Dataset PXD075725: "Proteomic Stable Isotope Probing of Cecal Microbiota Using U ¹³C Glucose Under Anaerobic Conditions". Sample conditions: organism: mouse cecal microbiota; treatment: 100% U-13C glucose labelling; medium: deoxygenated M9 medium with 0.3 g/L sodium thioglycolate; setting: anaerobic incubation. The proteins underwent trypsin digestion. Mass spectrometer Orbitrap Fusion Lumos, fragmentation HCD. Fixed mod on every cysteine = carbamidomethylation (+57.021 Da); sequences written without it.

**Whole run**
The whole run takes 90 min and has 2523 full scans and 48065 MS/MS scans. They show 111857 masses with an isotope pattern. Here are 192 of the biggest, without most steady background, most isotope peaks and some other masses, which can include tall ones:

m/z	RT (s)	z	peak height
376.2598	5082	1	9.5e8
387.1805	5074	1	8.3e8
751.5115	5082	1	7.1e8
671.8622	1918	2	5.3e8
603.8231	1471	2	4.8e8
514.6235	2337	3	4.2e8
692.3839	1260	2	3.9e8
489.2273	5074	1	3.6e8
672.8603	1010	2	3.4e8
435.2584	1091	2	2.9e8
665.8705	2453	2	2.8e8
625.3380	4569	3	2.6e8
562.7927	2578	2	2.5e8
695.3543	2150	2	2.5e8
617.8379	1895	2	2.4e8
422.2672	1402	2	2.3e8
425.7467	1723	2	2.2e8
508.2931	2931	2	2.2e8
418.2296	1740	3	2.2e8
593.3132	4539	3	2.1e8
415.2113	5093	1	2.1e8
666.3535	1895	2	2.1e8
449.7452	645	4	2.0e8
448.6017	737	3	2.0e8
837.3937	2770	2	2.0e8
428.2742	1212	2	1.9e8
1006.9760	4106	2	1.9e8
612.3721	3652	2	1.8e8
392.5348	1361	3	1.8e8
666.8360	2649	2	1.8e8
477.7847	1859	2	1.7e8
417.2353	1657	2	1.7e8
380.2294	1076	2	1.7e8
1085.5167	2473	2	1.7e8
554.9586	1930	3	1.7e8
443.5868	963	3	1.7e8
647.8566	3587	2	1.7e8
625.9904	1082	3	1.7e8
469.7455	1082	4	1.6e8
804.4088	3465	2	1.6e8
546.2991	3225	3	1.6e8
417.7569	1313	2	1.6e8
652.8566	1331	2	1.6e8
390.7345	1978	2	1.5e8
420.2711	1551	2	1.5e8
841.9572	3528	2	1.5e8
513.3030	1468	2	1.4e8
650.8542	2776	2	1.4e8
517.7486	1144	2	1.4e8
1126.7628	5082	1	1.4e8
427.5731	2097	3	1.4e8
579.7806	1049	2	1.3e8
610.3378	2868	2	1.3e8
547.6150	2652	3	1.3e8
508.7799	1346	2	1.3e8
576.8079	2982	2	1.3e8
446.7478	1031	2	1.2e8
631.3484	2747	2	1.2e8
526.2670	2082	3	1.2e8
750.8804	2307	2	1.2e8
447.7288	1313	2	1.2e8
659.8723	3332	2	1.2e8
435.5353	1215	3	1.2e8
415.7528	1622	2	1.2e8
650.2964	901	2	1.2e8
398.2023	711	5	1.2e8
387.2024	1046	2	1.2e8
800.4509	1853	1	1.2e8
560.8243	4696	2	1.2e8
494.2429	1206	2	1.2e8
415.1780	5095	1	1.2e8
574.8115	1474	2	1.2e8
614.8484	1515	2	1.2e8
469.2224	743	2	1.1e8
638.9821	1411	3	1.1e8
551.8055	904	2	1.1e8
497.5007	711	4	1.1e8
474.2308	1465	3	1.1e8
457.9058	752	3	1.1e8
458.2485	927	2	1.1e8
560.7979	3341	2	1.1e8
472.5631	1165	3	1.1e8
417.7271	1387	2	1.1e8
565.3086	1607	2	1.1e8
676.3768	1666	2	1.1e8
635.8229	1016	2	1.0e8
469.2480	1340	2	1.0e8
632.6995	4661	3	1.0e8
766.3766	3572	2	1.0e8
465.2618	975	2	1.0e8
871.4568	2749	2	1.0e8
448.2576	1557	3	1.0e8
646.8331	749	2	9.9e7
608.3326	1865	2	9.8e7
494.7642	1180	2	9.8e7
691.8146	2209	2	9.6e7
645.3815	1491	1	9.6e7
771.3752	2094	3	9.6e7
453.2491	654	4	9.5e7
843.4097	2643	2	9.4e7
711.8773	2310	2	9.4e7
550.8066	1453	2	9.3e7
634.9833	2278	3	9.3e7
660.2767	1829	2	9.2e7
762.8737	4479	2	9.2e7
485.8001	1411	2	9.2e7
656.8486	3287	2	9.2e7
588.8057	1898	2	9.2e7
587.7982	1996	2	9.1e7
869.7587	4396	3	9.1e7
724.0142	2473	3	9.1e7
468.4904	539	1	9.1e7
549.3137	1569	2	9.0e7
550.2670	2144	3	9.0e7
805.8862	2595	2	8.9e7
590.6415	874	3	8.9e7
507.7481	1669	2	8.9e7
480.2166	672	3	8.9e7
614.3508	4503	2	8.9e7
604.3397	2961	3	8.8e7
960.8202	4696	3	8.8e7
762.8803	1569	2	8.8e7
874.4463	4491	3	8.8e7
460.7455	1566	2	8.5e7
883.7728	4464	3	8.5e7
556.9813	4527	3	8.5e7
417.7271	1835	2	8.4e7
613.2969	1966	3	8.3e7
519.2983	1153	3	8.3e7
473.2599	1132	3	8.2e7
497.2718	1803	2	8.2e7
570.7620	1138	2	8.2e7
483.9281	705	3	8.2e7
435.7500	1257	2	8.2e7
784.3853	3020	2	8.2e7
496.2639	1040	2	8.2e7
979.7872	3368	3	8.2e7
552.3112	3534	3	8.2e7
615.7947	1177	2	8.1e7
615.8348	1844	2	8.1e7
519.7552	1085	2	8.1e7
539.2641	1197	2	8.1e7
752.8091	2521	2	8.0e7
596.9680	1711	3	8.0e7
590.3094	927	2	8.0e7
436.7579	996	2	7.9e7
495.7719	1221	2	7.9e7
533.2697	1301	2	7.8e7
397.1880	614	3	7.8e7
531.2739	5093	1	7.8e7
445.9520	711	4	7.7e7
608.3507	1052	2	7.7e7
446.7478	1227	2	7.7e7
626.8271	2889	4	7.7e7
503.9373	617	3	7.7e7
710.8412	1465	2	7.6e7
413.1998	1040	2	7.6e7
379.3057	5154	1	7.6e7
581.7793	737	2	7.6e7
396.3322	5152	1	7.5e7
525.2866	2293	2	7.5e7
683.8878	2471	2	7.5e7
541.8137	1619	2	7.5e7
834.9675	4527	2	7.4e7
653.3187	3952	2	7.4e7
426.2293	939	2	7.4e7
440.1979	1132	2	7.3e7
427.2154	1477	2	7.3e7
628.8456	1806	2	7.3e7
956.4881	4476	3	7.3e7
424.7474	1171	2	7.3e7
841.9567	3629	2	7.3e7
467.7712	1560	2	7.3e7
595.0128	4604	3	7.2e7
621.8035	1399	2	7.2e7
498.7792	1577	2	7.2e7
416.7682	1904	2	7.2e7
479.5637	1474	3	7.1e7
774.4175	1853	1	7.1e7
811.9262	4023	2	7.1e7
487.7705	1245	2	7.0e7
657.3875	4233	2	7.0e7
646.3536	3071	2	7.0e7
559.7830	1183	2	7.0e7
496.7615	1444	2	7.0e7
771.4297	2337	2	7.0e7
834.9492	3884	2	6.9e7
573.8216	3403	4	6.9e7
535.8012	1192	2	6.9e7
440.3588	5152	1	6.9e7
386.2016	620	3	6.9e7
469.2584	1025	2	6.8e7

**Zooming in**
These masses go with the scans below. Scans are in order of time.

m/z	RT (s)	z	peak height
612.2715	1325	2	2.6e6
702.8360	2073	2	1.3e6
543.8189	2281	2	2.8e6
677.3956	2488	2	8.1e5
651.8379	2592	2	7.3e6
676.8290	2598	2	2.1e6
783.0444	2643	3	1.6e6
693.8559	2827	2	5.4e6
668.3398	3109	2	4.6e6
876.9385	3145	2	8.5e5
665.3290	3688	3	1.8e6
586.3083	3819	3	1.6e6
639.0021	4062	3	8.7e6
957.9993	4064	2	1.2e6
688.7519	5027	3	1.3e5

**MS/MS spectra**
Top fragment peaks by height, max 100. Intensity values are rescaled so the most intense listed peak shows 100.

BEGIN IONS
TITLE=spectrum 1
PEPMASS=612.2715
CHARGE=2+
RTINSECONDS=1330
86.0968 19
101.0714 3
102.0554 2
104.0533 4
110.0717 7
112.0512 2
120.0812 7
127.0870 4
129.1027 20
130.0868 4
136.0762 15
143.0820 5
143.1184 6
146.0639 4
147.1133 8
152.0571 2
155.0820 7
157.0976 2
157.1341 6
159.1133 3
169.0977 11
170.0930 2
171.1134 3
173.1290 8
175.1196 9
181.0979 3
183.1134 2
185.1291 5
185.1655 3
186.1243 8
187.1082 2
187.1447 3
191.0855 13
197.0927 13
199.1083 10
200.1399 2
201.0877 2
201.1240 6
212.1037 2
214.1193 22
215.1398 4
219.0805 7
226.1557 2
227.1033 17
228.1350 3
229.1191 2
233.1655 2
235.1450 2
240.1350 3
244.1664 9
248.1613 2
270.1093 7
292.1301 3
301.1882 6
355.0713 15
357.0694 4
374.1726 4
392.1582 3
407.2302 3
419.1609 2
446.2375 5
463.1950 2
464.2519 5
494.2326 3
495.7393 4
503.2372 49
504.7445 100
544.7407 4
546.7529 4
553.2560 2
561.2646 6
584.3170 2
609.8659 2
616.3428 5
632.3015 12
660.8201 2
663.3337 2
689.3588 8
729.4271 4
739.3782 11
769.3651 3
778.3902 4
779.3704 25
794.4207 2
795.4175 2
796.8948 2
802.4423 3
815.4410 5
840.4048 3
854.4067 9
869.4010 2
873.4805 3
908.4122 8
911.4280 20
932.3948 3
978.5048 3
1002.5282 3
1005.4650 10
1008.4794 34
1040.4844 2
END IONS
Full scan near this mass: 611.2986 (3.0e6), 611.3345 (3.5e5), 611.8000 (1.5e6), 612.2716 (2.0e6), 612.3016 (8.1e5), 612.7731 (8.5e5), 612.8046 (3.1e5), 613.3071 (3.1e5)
Best candidate: MSPEFADEAAR
Confidence: very strong
Peak identities:
mz,ion
102.06,imm. E
104.05,imm. M
120.08,imm. F
175.12,y1
191.09,a2
219.08,b2
374.17,internal PEF
446.24,y4
494.23,y9-H2O++
503.24,y9++
546.75,y10++
561.26,y5
632.30,y6
779.37,y7
908.41,y8
1005.47,y9
Probable second peptide in the scan: VNPGDGAFYGPK [z=2] - y1 147.11, b2 214.12, y2 244.17, y3 301.19, y4 464.25, y7 739.38, y8 854.41, y9 911.43, y10 1008.48

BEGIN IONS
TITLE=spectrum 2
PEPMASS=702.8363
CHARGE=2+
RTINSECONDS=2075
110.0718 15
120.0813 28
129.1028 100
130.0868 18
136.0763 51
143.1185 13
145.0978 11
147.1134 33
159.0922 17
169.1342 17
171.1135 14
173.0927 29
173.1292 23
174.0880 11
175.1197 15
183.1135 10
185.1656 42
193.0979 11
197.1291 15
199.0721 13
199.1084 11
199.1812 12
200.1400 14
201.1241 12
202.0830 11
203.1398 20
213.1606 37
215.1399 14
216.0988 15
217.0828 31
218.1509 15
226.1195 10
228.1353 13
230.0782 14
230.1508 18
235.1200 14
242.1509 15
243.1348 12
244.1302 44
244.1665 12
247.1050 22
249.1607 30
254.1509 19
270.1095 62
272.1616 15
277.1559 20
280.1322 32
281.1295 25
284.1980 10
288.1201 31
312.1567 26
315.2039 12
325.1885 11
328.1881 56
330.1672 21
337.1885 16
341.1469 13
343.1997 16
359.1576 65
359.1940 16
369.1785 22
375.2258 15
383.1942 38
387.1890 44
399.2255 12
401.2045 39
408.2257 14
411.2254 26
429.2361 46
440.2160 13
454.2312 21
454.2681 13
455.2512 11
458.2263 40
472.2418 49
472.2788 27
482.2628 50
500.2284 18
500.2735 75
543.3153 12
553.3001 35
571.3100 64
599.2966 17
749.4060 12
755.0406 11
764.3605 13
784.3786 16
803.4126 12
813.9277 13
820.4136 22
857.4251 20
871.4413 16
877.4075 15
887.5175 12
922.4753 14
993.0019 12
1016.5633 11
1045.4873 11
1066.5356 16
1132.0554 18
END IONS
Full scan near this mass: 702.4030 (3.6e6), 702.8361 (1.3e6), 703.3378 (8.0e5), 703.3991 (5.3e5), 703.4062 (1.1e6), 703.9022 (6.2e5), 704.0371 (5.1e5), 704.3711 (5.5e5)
Best candidate: AGHYAVGQFNINN
Confidence: moderate
Peak identities:
mz,ion
110.07,imm. H
120.08,imm. F
136.08,imm. Y
230.08,y2-NH3
247.11,y2
500.23,b5
599.30,b6
784.38,b8
1045.49,b10

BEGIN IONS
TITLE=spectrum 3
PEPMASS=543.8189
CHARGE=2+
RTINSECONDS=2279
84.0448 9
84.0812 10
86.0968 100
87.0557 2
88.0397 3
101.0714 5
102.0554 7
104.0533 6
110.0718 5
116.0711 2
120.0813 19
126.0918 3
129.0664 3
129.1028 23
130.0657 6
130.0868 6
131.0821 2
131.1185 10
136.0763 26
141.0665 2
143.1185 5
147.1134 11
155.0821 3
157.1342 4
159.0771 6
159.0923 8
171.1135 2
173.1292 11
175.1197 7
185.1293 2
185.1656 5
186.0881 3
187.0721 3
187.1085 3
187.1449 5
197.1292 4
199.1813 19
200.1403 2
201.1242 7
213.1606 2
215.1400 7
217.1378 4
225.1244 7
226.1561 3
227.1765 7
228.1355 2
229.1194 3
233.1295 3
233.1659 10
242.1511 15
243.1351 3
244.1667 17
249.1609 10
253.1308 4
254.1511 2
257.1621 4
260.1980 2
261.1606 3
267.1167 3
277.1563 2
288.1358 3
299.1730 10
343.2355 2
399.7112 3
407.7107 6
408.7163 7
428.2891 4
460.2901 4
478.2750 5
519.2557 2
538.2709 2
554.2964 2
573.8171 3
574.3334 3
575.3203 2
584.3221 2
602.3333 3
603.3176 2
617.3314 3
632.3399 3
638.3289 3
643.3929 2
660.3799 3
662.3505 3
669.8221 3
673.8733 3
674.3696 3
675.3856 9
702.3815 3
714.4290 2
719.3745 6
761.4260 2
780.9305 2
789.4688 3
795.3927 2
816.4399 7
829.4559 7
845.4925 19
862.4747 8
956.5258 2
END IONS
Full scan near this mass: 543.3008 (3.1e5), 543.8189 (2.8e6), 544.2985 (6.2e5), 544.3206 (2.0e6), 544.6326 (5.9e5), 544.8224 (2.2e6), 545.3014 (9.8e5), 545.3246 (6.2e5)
Best candidate: IQGIGAGFVPK
Confidence: strong
Peak identities:
mz,ion
84.04,imm. Q-NH3
84.08,imm. K-NH3
86.10,imm. L/I
101.07,imm. Q
120.08,imm. F
129.10,y1-H2O
130.09,y1-NH3
147.11,y1
186.09,internal GAG
225.12,b2-NH3
226.16,y2-H2O
228.14,internal GIG
242.15,b2
244.17,y2
299.17,b3
343.24,y3
675.39,y7
845.49,y9
956.53,y10-NH3

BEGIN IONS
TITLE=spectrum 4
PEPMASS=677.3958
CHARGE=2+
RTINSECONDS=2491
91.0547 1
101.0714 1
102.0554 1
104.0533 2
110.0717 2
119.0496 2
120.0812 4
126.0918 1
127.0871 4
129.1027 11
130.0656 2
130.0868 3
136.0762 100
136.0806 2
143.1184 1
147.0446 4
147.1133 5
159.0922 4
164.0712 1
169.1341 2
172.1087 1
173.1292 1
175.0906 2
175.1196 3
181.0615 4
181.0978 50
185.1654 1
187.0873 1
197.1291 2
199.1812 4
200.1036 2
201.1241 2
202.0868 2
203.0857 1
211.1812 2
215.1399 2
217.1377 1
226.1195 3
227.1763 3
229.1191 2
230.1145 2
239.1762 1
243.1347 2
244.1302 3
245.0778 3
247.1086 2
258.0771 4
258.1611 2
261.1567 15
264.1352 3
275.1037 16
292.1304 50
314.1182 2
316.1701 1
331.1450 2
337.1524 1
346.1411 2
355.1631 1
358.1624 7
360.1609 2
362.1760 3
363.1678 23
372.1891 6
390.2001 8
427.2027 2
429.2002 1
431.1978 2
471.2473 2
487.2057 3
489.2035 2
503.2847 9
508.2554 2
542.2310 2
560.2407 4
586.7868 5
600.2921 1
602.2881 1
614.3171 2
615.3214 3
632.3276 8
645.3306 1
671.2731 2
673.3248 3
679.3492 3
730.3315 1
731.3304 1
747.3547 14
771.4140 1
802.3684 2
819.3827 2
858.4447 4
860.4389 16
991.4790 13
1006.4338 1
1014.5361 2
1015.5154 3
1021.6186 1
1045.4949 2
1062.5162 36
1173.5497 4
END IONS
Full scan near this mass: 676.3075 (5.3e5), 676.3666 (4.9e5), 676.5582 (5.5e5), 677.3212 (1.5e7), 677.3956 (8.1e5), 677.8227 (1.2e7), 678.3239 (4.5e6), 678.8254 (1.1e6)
Best candidate: LLIGVSGVGPNTAR
Confidence: strong
Peak identities:
mz,ion
175.12,y1
199.18,a2
227.18,b2
615.32,y6
771.41,y8
858.44,y9
1014.54,y11

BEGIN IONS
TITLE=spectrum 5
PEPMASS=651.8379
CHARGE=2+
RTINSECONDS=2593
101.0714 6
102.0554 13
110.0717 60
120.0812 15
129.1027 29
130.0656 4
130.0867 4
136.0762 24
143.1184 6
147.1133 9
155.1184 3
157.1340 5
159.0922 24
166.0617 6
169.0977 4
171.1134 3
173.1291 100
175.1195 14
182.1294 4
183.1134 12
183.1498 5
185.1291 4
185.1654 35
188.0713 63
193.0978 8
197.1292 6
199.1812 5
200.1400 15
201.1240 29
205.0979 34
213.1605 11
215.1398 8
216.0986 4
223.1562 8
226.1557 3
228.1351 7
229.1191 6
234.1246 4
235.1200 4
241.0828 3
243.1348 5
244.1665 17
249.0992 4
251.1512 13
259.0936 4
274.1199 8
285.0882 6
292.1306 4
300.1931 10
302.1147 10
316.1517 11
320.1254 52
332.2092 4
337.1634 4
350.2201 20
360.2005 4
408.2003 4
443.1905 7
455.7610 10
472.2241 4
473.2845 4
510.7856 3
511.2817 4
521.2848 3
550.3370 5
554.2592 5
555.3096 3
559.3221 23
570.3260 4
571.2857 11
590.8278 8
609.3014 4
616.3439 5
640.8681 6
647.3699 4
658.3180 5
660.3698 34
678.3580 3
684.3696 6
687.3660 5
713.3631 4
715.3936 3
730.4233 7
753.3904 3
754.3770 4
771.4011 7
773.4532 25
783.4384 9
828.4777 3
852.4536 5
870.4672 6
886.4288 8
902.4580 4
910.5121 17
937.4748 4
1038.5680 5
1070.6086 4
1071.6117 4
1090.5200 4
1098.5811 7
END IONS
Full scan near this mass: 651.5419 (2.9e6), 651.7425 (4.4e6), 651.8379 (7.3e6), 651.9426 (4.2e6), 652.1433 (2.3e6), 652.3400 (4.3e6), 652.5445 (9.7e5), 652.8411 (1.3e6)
Best candidate: IVKNDNVSLDW
Confidence: very strong
Peak identities:
mz,ion
159.09,imm. W
185.17,a2
205.10,y1
213.16,b2
302.11,y2-H2O
320.13,y2
570.33,b5
684.37,b6
783.44,b7
852.45,b8-H2O
870.47,b8
1090.52,y9
1098.58,b10
Probable second peptide in the scan: SLVIHPATTTHSQLSEEELAAQHITPSTVR [z=5] - y1 175.12, b2 201.12, b3 300.19, b5 550.34, y5 559.32, y6 660.37, y7 773.45, y8 910.51, y9 1038.57

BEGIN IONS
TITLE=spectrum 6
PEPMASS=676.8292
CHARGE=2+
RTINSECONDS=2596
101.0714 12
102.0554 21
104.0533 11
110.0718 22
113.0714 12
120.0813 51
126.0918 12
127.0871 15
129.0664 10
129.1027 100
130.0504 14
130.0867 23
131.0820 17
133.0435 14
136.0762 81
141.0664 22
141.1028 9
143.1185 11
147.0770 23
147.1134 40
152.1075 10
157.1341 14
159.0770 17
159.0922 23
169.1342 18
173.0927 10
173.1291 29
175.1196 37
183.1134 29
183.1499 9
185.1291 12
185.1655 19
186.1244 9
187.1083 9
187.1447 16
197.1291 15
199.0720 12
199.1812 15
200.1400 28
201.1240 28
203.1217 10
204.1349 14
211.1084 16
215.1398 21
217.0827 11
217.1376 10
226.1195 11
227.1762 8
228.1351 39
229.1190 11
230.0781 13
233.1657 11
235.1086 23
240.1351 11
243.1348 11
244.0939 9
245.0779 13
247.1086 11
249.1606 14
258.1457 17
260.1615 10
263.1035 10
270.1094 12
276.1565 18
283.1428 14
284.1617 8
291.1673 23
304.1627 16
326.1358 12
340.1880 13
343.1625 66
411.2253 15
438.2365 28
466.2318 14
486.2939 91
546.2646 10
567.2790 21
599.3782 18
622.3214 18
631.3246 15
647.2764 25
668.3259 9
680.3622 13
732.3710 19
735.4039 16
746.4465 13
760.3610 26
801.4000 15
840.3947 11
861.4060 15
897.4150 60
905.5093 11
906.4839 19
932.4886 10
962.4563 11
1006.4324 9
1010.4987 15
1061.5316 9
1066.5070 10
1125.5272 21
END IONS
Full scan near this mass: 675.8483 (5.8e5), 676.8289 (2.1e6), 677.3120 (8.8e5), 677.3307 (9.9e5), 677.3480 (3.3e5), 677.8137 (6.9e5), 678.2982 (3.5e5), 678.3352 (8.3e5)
Best candidate: LNDLGCIEFSGK
Confidence: very strong
Peak identities:
mz,ion
102.06,imm. E
120.08,imm. F
129.10,y1-H2O
130.09,y1-NH3
133.04,imm. C(cam)
147.11,y1
186.12,y2-H2O
187.11,y2-NH3
200.14,a2
204.13,y2
211.11,b2-NH3
228.14,b2
291.17,y3
326.14,b3-NH3
343.16,b3
438.24,y4
567.28,y5
680.36,y6
840.39,y7
897.42,y8
1010.50,y9
1125.53,y10

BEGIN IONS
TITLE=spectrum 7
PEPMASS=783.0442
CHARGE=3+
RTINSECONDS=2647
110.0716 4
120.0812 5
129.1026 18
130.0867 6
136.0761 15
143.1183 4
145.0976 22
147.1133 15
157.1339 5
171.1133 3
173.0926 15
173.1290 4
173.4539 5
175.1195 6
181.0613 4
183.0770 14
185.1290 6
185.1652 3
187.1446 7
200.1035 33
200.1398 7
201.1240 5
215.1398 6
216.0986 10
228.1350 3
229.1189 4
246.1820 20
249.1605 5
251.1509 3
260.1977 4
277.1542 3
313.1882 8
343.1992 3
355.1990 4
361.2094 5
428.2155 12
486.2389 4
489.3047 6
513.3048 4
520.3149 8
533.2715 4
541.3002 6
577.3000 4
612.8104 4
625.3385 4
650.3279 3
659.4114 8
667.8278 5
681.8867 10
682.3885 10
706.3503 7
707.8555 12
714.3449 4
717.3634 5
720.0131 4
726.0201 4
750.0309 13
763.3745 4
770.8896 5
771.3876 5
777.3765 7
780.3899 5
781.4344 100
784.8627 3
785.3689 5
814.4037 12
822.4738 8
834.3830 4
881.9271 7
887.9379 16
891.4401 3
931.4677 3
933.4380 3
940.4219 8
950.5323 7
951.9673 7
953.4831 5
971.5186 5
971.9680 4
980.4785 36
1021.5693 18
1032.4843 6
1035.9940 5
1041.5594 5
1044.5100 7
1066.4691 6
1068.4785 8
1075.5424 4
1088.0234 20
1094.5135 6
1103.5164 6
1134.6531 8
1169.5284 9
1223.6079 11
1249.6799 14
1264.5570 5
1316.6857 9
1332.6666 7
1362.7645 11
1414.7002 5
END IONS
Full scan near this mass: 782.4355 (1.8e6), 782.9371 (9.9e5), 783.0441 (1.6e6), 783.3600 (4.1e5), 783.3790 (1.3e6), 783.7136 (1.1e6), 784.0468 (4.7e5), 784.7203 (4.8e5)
Best candidate: TASQGQFSIEDRDQYTPYIK
Confidence: very strong
Peak identities:
mz,ion
120.08,imm. F
129.10,y1-H2O
130.09,y1-NH3
136.08,imm. Y
145.10,a2
147.11,y1
173.09,b2
260.20,y2
520.31,y4
714.34,y11++
770.89,y12++
771.39,y12++ isotope
777.38,p-NH3+++
814.40,y13++
887.94,y14++
951.97,y15++
971.97,y16-NH3++
980.48,y16++
1035.99,y17-NH3++
1044.51,y17++
1088.02,y18++

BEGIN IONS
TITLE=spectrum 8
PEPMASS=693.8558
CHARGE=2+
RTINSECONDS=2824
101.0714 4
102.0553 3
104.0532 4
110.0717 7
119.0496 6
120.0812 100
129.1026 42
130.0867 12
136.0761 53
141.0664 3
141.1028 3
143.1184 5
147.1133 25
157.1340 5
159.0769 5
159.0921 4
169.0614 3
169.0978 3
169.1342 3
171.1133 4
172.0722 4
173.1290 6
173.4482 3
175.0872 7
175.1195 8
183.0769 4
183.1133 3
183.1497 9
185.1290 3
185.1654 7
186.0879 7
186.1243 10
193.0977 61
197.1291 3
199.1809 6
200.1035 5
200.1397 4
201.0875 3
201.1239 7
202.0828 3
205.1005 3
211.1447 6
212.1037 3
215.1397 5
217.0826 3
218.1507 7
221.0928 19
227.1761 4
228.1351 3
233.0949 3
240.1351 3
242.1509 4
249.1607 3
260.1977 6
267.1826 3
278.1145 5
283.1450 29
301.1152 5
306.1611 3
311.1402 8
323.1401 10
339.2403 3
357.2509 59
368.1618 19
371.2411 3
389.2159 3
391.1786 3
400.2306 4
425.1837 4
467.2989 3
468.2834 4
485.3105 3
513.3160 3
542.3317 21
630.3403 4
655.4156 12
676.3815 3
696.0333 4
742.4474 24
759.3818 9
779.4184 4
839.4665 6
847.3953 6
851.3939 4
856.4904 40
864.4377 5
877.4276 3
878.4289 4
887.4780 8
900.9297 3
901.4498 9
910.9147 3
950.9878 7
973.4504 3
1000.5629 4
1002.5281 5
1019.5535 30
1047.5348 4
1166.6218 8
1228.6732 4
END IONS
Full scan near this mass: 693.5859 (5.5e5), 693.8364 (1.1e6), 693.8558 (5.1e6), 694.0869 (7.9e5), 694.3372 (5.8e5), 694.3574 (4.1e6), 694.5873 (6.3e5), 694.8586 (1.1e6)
Best candidate: GYFYNSLGQPLK
Confidence: very strong
Peak identities:
mz,ion
101.07,imm. Q
120.08,imm. F
129.10,y1-H2O
130.09,y1-NH3
136.08,imm. Y
143.12,internal LG-CO
147.11,y1
171.11,internal LG
173.13,internal SL-CO
183.11,internal SL-H2O
183.15,internal PL-CO
186.09,internal GQ
193.10,a2
201.12,internal SL
202.08,internal NS
211.14,internal PL
221.09,b2
260.20,y2
278.11,internal YN
283.15,internal YF-CO
311.14,internal YF
339.24,y3-H2O
357.25,y3
368.16,b3
425.18,internal FYN
467.30,y4-H2O
468.28,y4-NH3
485.31,y4
542.33,y5
655.42,y6
742.45,y7
839.47,y8-NH3
856.49,y8
1002.53,y9-NH3
1019.55,y9
1166.62,y10

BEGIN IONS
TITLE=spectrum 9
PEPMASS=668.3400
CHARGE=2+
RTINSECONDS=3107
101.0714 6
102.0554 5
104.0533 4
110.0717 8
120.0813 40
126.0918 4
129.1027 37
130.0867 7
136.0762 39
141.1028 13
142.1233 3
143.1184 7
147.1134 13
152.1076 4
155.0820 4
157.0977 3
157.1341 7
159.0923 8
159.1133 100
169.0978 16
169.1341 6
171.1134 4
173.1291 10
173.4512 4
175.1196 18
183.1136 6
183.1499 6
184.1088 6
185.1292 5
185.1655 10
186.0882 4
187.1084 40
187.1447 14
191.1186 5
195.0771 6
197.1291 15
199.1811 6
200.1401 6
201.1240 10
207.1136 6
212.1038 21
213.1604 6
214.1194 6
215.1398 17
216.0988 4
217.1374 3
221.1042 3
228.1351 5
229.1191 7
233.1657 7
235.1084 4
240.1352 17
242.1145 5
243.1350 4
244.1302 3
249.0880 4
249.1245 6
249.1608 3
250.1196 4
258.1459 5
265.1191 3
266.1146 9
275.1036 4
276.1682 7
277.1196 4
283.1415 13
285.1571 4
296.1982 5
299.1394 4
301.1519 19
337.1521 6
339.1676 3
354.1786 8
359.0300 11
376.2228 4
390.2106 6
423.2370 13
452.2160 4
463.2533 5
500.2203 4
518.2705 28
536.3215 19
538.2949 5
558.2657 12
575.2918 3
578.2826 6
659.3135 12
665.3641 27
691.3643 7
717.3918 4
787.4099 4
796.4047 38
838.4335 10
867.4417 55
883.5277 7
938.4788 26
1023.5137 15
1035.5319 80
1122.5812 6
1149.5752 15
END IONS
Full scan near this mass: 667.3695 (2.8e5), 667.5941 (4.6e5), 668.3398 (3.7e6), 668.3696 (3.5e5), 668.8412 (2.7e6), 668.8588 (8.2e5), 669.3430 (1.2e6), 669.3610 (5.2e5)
Best candidate: SVNPAAMEIFTR
Confidence: very strong
Peak identities:
mz,ion
102.06,imm. E
104.05,imm. M
120.08,imm. F
159.11,a2
169.10,b2-H2O
175.12,y1
184.11,internal NP-CO
187.11,b2
212.10,internal NP
214.12,internal VN
215.14,internal EI-CO
240.14,internal PAA
243.14,internal EI
249.12,internal FT
276.17,y2
283.14,b3-H2O
301.15,b3
354.18,internal NPAA
423.24,y3
452.22,b5-NH3
500.22,internal PAAME
518.27,y9++
536.32,y4
575.29,y10++
665.36,y5
796.40,y6
867.44,y7
938.48,y8
1035.53,y9
1149.58,y10

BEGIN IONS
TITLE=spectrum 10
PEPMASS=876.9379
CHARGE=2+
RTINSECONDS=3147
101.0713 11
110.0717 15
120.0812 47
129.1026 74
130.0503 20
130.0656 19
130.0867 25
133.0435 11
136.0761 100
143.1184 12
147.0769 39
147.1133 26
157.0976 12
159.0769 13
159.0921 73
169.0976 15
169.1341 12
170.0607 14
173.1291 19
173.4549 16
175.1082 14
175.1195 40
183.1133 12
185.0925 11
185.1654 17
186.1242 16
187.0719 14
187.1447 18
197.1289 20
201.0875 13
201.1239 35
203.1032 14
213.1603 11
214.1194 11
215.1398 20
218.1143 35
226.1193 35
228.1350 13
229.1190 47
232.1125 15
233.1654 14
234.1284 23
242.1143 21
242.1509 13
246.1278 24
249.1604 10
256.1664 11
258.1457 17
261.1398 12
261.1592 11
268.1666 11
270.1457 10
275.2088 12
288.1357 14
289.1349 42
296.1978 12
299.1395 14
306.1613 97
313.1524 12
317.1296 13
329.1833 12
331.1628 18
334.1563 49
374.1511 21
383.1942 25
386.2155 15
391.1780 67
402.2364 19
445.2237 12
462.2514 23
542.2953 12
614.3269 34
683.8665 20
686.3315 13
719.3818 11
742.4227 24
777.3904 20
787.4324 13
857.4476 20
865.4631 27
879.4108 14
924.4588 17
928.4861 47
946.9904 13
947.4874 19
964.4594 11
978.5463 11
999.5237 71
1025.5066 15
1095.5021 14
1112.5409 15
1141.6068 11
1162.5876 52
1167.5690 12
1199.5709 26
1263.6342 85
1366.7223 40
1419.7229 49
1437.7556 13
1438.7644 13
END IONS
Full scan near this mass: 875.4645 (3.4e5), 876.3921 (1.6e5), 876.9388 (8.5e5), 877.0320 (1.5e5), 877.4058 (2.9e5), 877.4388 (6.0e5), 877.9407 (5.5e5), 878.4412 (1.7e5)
Best candidate: WFGVTYAADRPATVAQ
Confidence: very strong
Peak identities:
mz,ion
101.07,imm. Q
120.08,imm. F
130.05,y1-NH3
136.08,imm. Y
147.08,y1
159.09,imm. W
201.09,y2-NH3
218.11,y2
258.15,internal GVT
270.15,internal PAT
306.16,a2
334.16,b2
391.18,b3
742.42,y7
857.45,y8
928.49,y9
999.52,y10
1162.59,y11
1167.57,b10
1263.63,y12
1419.72,y14

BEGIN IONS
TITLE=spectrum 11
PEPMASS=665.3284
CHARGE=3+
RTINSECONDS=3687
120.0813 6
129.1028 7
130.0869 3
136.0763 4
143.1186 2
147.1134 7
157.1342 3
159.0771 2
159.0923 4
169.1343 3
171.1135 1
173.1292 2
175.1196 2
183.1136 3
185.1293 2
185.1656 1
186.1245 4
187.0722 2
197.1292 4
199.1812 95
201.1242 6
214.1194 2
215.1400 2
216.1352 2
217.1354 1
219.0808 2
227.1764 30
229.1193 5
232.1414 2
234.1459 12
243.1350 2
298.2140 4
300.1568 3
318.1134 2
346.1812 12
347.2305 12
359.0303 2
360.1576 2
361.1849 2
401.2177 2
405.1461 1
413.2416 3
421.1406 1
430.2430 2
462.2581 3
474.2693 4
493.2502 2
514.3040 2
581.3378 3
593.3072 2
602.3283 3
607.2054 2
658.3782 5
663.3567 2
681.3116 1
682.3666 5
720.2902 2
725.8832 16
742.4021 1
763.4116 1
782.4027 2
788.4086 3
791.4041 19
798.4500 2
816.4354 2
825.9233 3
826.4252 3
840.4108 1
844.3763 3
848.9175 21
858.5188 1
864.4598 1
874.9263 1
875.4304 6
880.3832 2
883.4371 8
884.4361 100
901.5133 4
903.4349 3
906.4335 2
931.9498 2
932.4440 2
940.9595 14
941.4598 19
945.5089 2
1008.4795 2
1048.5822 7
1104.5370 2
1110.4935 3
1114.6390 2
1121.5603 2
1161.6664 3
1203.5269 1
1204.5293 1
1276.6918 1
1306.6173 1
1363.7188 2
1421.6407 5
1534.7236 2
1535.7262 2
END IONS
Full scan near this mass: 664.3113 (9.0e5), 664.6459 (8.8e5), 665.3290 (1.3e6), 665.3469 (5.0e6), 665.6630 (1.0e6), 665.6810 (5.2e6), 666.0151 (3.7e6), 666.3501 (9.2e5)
Best candidate: IDDSSLELLKNEFNNDK
Confidence: strong
Peak identities:
mz,ion
120.08,imm. F
129.10,y1-H2O
130.09,y1-NH3
147.11,y1
201.12,a2
229.12,b2
782.40,y13++
825.92,y14++
826.43,y14++ isotope
874.93,y15-NH3++
880.38,y7
883.44,y15++
931.95,y16-H2O++
932.44,y16-NH3++
940.96,y16++
941.46,y16++ isotope
1008.48,y8
1104.54,y9-NH3
1121.56,y9
Probable second peptide in the scan: LIADMSSDIFSRPVDISK [z=3] - b2 227.18, y2 234.15, b3 298.21, y3 347.23, b4 413.24, y4 462.26, y6 658.38, y8 901.51, y9 1048.58, y10 1161.67, y11 1276.69, y12 1363.72

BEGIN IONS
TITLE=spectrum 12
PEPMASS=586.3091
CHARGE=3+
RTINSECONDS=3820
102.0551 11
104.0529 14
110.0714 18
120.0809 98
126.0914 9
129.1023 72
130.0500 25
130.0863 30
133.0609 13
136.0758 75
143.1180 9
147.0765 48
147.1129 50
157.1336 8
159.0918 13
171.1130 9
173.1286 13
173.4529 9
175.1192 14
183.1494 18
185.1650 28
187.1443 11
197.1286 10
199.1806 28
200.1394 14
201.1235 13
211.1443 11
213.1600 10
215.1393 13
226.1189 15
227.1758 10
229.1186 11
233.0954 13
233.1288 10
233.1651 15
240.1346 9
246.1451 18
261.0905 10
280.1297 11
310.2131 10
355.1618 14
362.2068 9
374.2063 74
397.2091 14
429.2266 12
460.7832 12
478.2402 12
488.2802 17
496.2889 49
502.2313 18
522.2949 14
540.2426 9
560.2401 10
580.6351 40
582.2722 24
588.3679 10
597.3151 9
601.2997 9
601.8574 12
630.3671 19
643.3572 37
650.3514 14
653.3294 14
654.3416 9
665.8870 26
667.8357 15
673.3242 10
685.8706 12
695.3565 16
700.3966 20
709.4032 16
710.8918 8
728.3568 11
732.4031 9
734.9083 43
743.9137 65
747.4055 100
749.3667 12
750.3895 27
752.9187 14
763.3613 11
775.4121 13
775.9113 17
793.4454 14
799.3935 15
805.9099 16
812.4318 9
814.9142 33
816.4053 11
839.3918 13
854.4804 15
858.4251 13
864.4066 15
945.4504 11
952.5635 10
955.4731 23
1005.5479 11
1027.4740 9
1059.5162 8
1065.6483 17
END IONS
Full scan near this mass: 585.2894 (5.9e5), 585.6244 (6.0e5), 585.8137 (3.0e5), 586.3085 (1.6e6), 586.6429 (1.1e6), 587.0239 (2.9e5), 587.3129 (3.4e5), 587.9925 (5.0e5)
Best candidate: KEETAYDIIRDYIK
Confidence: strong
Peak identities:
mz,ion
102.06,imm. E
129.10,y1-H2O
130.09,y1-NH3
136.08,imm. Y
147.11,y1
240.13,b2-H2O
460.78,y7++
580.64,p-NH3+++
667.84,b11++
685.87,y11++
749.37,b12++
750.39,y12++
805.91,b13++
814.91,y13++
Probable second peptide in the scan: KGNHIDNLIPIADVGELDSYR [z=4] - y1 175.12, y4 540.24, y5 653.33, y7 839.39, b9 1005.55

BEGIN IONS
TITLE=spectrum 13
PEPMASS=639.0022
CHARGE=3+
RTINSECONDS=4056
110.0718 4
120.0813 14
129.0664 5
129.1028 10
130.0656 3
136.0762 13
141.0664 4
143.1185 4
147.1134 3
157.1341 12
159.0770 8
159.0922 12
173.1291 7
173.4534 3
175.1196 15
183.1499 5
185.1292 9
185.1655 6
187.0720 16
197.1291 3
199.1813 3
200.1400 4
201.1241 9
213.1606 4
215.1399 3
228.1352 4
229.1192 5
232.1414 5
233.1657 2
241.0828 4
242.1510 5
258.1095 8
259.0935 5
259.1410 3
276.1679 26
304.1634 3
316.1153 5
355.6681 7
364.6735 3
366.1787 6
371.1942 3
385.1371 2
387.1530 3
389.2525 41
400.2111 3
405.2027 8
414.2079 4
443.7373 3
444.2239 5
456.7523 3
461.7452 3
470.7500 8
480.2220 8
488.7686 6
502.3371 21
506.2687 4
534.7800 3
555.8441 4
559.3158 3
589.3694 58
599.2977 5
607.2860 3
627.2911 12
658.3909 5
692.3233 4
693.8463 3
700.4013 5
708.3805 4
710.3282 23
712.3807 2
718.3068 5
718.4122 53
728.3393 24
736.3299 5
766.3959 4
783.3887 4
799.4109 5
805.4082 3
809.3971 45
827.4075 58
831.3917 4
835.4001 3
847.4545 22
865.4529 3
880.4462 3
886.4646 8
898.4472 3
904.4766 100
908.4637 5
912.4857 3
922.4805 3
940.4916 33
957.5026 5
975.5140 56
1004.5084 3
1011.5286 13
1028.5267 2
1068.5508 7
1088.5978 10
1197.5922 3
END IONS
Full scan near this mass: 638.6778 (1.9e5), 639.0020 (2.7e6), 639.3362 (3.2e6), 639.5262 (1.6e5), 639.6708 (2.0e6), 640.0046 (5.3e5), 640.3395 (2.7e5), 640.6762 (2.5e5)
Best candidate: DLHNFTVLAGEESIITR
Confidence: very strong
Peak identities:
mz,ion
110.07,imm. H
120.08,imm. F
129.07,internal AG
157.13,internal LA-CO
159.08,internal GE-CO
175.12,y1
185.13,internal LA
185.17,internal VL-CO
187.07,internal GE
197.13,internal IT-H2O
201.12,a2
213.16,internal VL
215.14,internal IT
229.12,b2
241.08,internal EE-H2O
242.15,internal LAG
258.11,internal AGE
259.09,internal EE
259.14,y2-NH3
276.17,y2
316.12,internal GEE
355.67,b6-H2O++
364.67,b6++
366.18,b3
371.19,internal LAGE
387.15,internal AGEE
389.25,y3
405.20,b7-H2O++
414.21,b7++
443.74,y8-H2O++
444.22,y8-NH3++
461.75,b8-H2O++
470.75,b8++
480.22,b4
502.34,y4
506.27,b9++
534.78,b10++
589.37,y5
599.30,b11++
627.29,b5
700.40,y6-H2O
710.33,b6-H2O
718.41,y6
728.34,b6
799.41,a7
809.40,b7-H2O
827.41,b7
847.45,y7
886.46,y8-H2O
904.48,y8
922.48,b8-H2O
940.49,b8
957.50,y9-H2O
975.51,y9
1011.53,b9
1068.55,b10
1088.60,y10
1197.59,b11

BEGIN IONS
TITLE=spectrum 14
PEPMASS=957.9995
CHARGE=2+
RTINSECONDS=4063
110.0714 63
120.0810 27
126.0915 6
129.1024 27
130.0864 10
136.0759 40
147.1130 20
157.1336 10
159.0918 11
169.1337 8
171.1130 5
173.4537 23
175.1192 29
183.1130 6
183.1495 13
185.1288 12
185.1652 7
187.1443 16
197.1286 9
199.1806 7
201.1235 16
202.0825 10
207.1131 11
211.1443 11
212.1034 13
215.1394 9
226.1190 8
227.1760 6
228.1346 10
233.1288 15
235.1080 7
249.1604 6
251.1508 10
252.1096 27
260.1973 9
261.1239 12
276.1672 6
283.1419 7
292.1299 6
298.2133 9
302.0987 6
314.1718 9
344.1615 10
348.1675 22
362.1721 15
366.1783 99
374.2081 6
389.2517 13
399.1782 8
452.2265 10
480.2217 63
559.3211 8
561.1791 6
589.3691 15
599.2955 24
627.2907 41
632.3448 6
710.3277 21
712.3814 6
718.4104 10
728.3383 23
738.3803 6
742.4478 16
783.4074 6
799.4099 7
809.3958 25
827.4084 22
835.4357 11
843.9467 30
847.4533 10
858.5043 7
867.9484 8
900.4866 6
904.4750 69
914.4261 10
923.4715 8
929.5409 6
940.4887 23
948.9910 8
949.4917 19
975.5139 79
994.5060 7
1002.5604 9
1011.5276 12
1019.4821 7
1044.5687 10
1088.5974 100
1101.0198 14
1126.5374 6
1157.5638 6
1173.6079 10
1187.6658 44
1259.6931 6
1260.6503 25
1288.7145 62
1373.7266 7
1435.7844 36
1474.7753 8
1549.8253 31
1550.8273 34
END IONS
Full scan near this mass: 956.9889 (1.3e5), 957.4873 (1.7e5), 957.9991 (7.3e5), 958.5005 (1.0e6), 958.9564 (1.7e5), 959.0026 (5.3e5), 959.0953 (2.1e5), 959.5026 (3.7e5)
Same neutral mass as scan 13, in a different charge state and at about the same time. The peaks in common include scan 13's y2, y3, y5, y6, y7, y8, y9 and y10.
Best candidate: DLHNFTVLAGEESIITR
Confidence: very strong
Peak identities:
mz,ion
110.07,imm. H
120.08,imm. F
157.13,internal LA-CO
175.12,y1
185.13,internal LA
187.14,internal IT-CO
197.13,internal IT-H2O
199.18,internal II-CO
201.12,a2
215.14,internal IT
227.18,internal II
251.15,internal LH
252.11,internal HN
276.17,y2
348.17,b3-H2O
366.18,b3
389.25,y3
399.18,internal HNF
452.23,a4
480.22,b4
589.37,y5
599.30,b11++
627.29,b5
710.33,b6-H2O
718.41,y6
728.34,b6
799.41,a7
809.40,b7-H2O
827.41,b7
835.44,y15-NH3++
843.95,y15++
847.45,y7
900.49,y16++
904.48,y8
923.47,b8-NH3
940.49,b8
948.99,p-H2O++
949.49,p-NH3++
975.51,y9
994.51,b9-NH3
1011.53,b9
1088.60,y10
1187.67,y11
1288.71,y12
1435.78,y13
1549.83,y14
1550.83,y14 isotope

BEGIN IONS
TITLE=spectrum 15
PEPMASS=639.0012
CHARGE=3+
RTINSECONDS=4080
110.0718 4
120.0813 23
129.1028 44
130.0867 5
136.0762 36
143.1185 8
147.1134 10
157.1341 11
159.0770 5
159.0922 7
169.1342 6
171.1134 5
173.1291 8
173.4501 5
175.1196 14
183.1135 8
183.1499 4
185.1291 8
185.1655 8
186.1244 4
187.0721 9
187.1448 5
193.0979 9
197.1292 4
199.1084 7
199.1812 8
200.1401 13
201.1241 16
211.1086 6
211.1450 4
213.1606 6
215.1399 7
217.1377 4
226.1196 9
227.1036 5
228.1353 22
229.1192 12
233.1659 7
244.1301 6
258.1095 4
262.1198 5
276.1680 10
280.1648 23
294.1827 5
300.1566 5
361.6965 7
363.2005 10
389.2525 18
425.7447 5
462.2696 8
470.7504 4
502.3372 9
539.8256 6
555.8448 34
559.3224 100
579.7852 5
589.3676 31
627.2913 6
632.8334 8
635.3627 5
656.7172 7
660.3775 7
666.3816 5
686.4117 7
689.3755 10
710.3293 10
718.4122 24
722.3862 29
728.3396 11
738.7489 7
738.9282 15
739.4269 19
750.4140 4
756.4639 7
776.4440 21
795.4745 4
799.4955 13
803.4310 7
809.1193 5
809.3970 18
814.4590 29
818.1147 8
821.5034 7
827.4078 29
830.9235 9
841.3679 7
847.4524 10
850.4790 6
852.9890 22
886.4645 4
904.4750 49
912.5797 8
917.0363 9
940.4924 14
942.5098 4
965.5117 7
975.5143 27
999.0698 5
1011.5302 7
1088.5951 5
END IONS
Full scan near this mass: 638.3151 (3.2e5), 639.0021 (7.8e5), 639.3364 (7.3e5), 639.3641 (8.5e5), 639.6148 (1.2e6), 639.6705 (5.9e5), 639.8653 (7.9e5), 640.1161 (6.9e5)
The same neutral mass as scan 14, at another charge and at about the same time. Shared peaks include that scan's y2, y3, y5, y6, y7, y8, y9 and y10.
Best candidate: DLHNFTVLAGEESIITR
Confidence: very strong
Peak identities:
mz,ion
110.07,imm. H
120.08,imm. F
175.12,y1
186.12,y3-H2O++
201.12,a2
211.11,b2-H2O
229.12,b2
258.11,internal AGE
276.17,y2
389.25,y3
470.75,b8++
502.34,y4
589.37,y5
627.29,b5
710.33,b6-H2O
718.41,y6
728.34,b6
809.40,b7-H2O
827.41,b7
847.45,y7
886.46,y8-H2O
904.48,y8
940.49,b8
975.51,y9
1011.53,b9
1088.60,y10
Probable second peptide in the scan: INLNRPIKEVLADLDKYPVSTR [z=4] - b2 228.14, y3 363.20, y4 462.27, y5 559.32, y6 722.39, b7 821.50, y7 850.48, y8 965.51

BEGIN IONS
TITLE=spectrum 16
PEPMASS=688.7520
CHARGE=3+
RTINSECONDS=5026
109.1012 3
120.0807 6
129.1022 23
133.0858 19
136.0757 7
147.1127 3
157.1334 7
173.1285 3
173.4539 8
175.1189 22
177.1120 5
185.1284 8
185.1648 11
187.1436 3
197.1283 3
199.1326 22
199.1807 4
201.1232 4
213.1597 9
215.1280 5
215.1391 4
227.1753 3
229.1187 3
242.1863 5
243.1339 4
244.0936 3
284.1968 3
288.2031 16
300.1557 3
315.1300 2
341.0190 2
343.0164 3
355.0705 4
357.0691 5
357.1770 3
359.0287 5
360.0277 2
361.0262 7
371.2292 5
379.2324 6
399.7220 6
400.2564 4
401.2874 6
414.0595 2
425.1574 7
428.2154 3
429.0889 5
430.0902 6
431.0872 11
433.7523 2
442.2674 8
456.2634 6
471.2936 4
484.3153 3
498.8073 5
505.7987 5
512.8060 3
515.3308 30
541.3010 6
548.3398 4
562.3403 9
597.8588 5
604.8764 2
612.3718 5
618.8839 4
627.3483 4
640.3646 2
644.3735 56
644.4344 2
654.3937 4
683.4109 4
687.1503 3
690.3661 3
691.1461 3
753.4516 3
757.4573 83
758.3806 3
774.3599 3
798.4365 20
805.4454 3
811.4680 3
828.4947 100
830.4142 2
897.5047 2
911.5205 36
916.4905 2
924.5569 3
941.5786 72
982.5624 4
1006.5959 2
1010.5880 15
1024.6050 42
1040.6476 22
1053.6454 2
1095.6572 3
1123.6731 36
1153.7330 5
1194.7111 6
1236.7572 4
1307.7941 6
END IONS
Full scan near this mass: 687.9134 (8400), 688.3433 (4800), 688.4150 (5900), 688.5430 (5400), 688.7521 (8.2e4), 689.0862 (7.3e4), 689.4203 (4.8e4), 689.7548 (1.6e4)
Best candidate: LKEIGAADILVLALENIIR
Confidence: very strong
Peak identities:
mz,ion
157.13,internal LA-CO
175.12,y1
177.11,b3-H2O++
185.13,internal LA
185.16,internal LV-CO
199.18,internal IL-CO
201.12,internal DI-CO
213.16,internal LV
215.14,internal EI-CO
227.18,internal IL
229.12,internal DI
242.19,b2
243.13,internal EI
244.09,internal EN
284.20,internal VLA
288.20,y2
300.16,internal EIG
315.13,internal GAAD
357.18,internal LEN
371.23,b3
379.23,y6++
399.72,b8++
401.29,y3
428.22,internal ALEN
456.26,b9++
471.29,y8++
484.32,b4
512.81,b10++
515.33,y4
562.34,b11++
612.37,b6
618.88,b12++
627.35,y5-NH3
644.37,y5
683.41,b7
753.45,y14-H2O++
757.46,y6
798.44,b8
811.47,y7-NH3
828.49,y7
911.52,b9
924.56,y8-NH3
941.58,y8
1006.60,b10-H2O
1024.61,b10
1040.65,y9
1123.67,b11
1153.73,y10
1236.76,b12
1307.79,b13

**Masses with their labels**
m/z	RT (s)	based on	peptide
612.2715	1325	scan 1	MSPEFADEAAR
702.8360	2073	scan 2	AGHYAVGQFNINN (uncertain)
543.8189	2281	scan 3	IQGIGAGFVPK
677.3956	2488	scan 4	LLIGVSGVGPNTAR
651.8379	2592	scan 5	IVKNDNVSLDW
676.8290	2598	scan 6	LNDLGCIEFSGK
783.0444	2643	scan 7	TASQGQFSIEDRDQYTPYIK
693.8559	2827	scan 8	GYFYNSLGQPLK
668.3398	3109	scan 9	SVNPAAMEIFTR
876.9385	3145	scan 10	WFGVTYAADRPATVAQ
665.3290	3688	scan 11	IDDSSLELLKNEFNNDK
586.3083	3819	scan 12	KEETAYDIIRDYIK
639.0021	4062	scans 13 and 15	DLHNFTVLAGEESIITR
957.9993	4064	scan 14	DLHNFTVLAGEESIITR
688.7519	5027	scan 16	LKEIGAADILVLALENIIR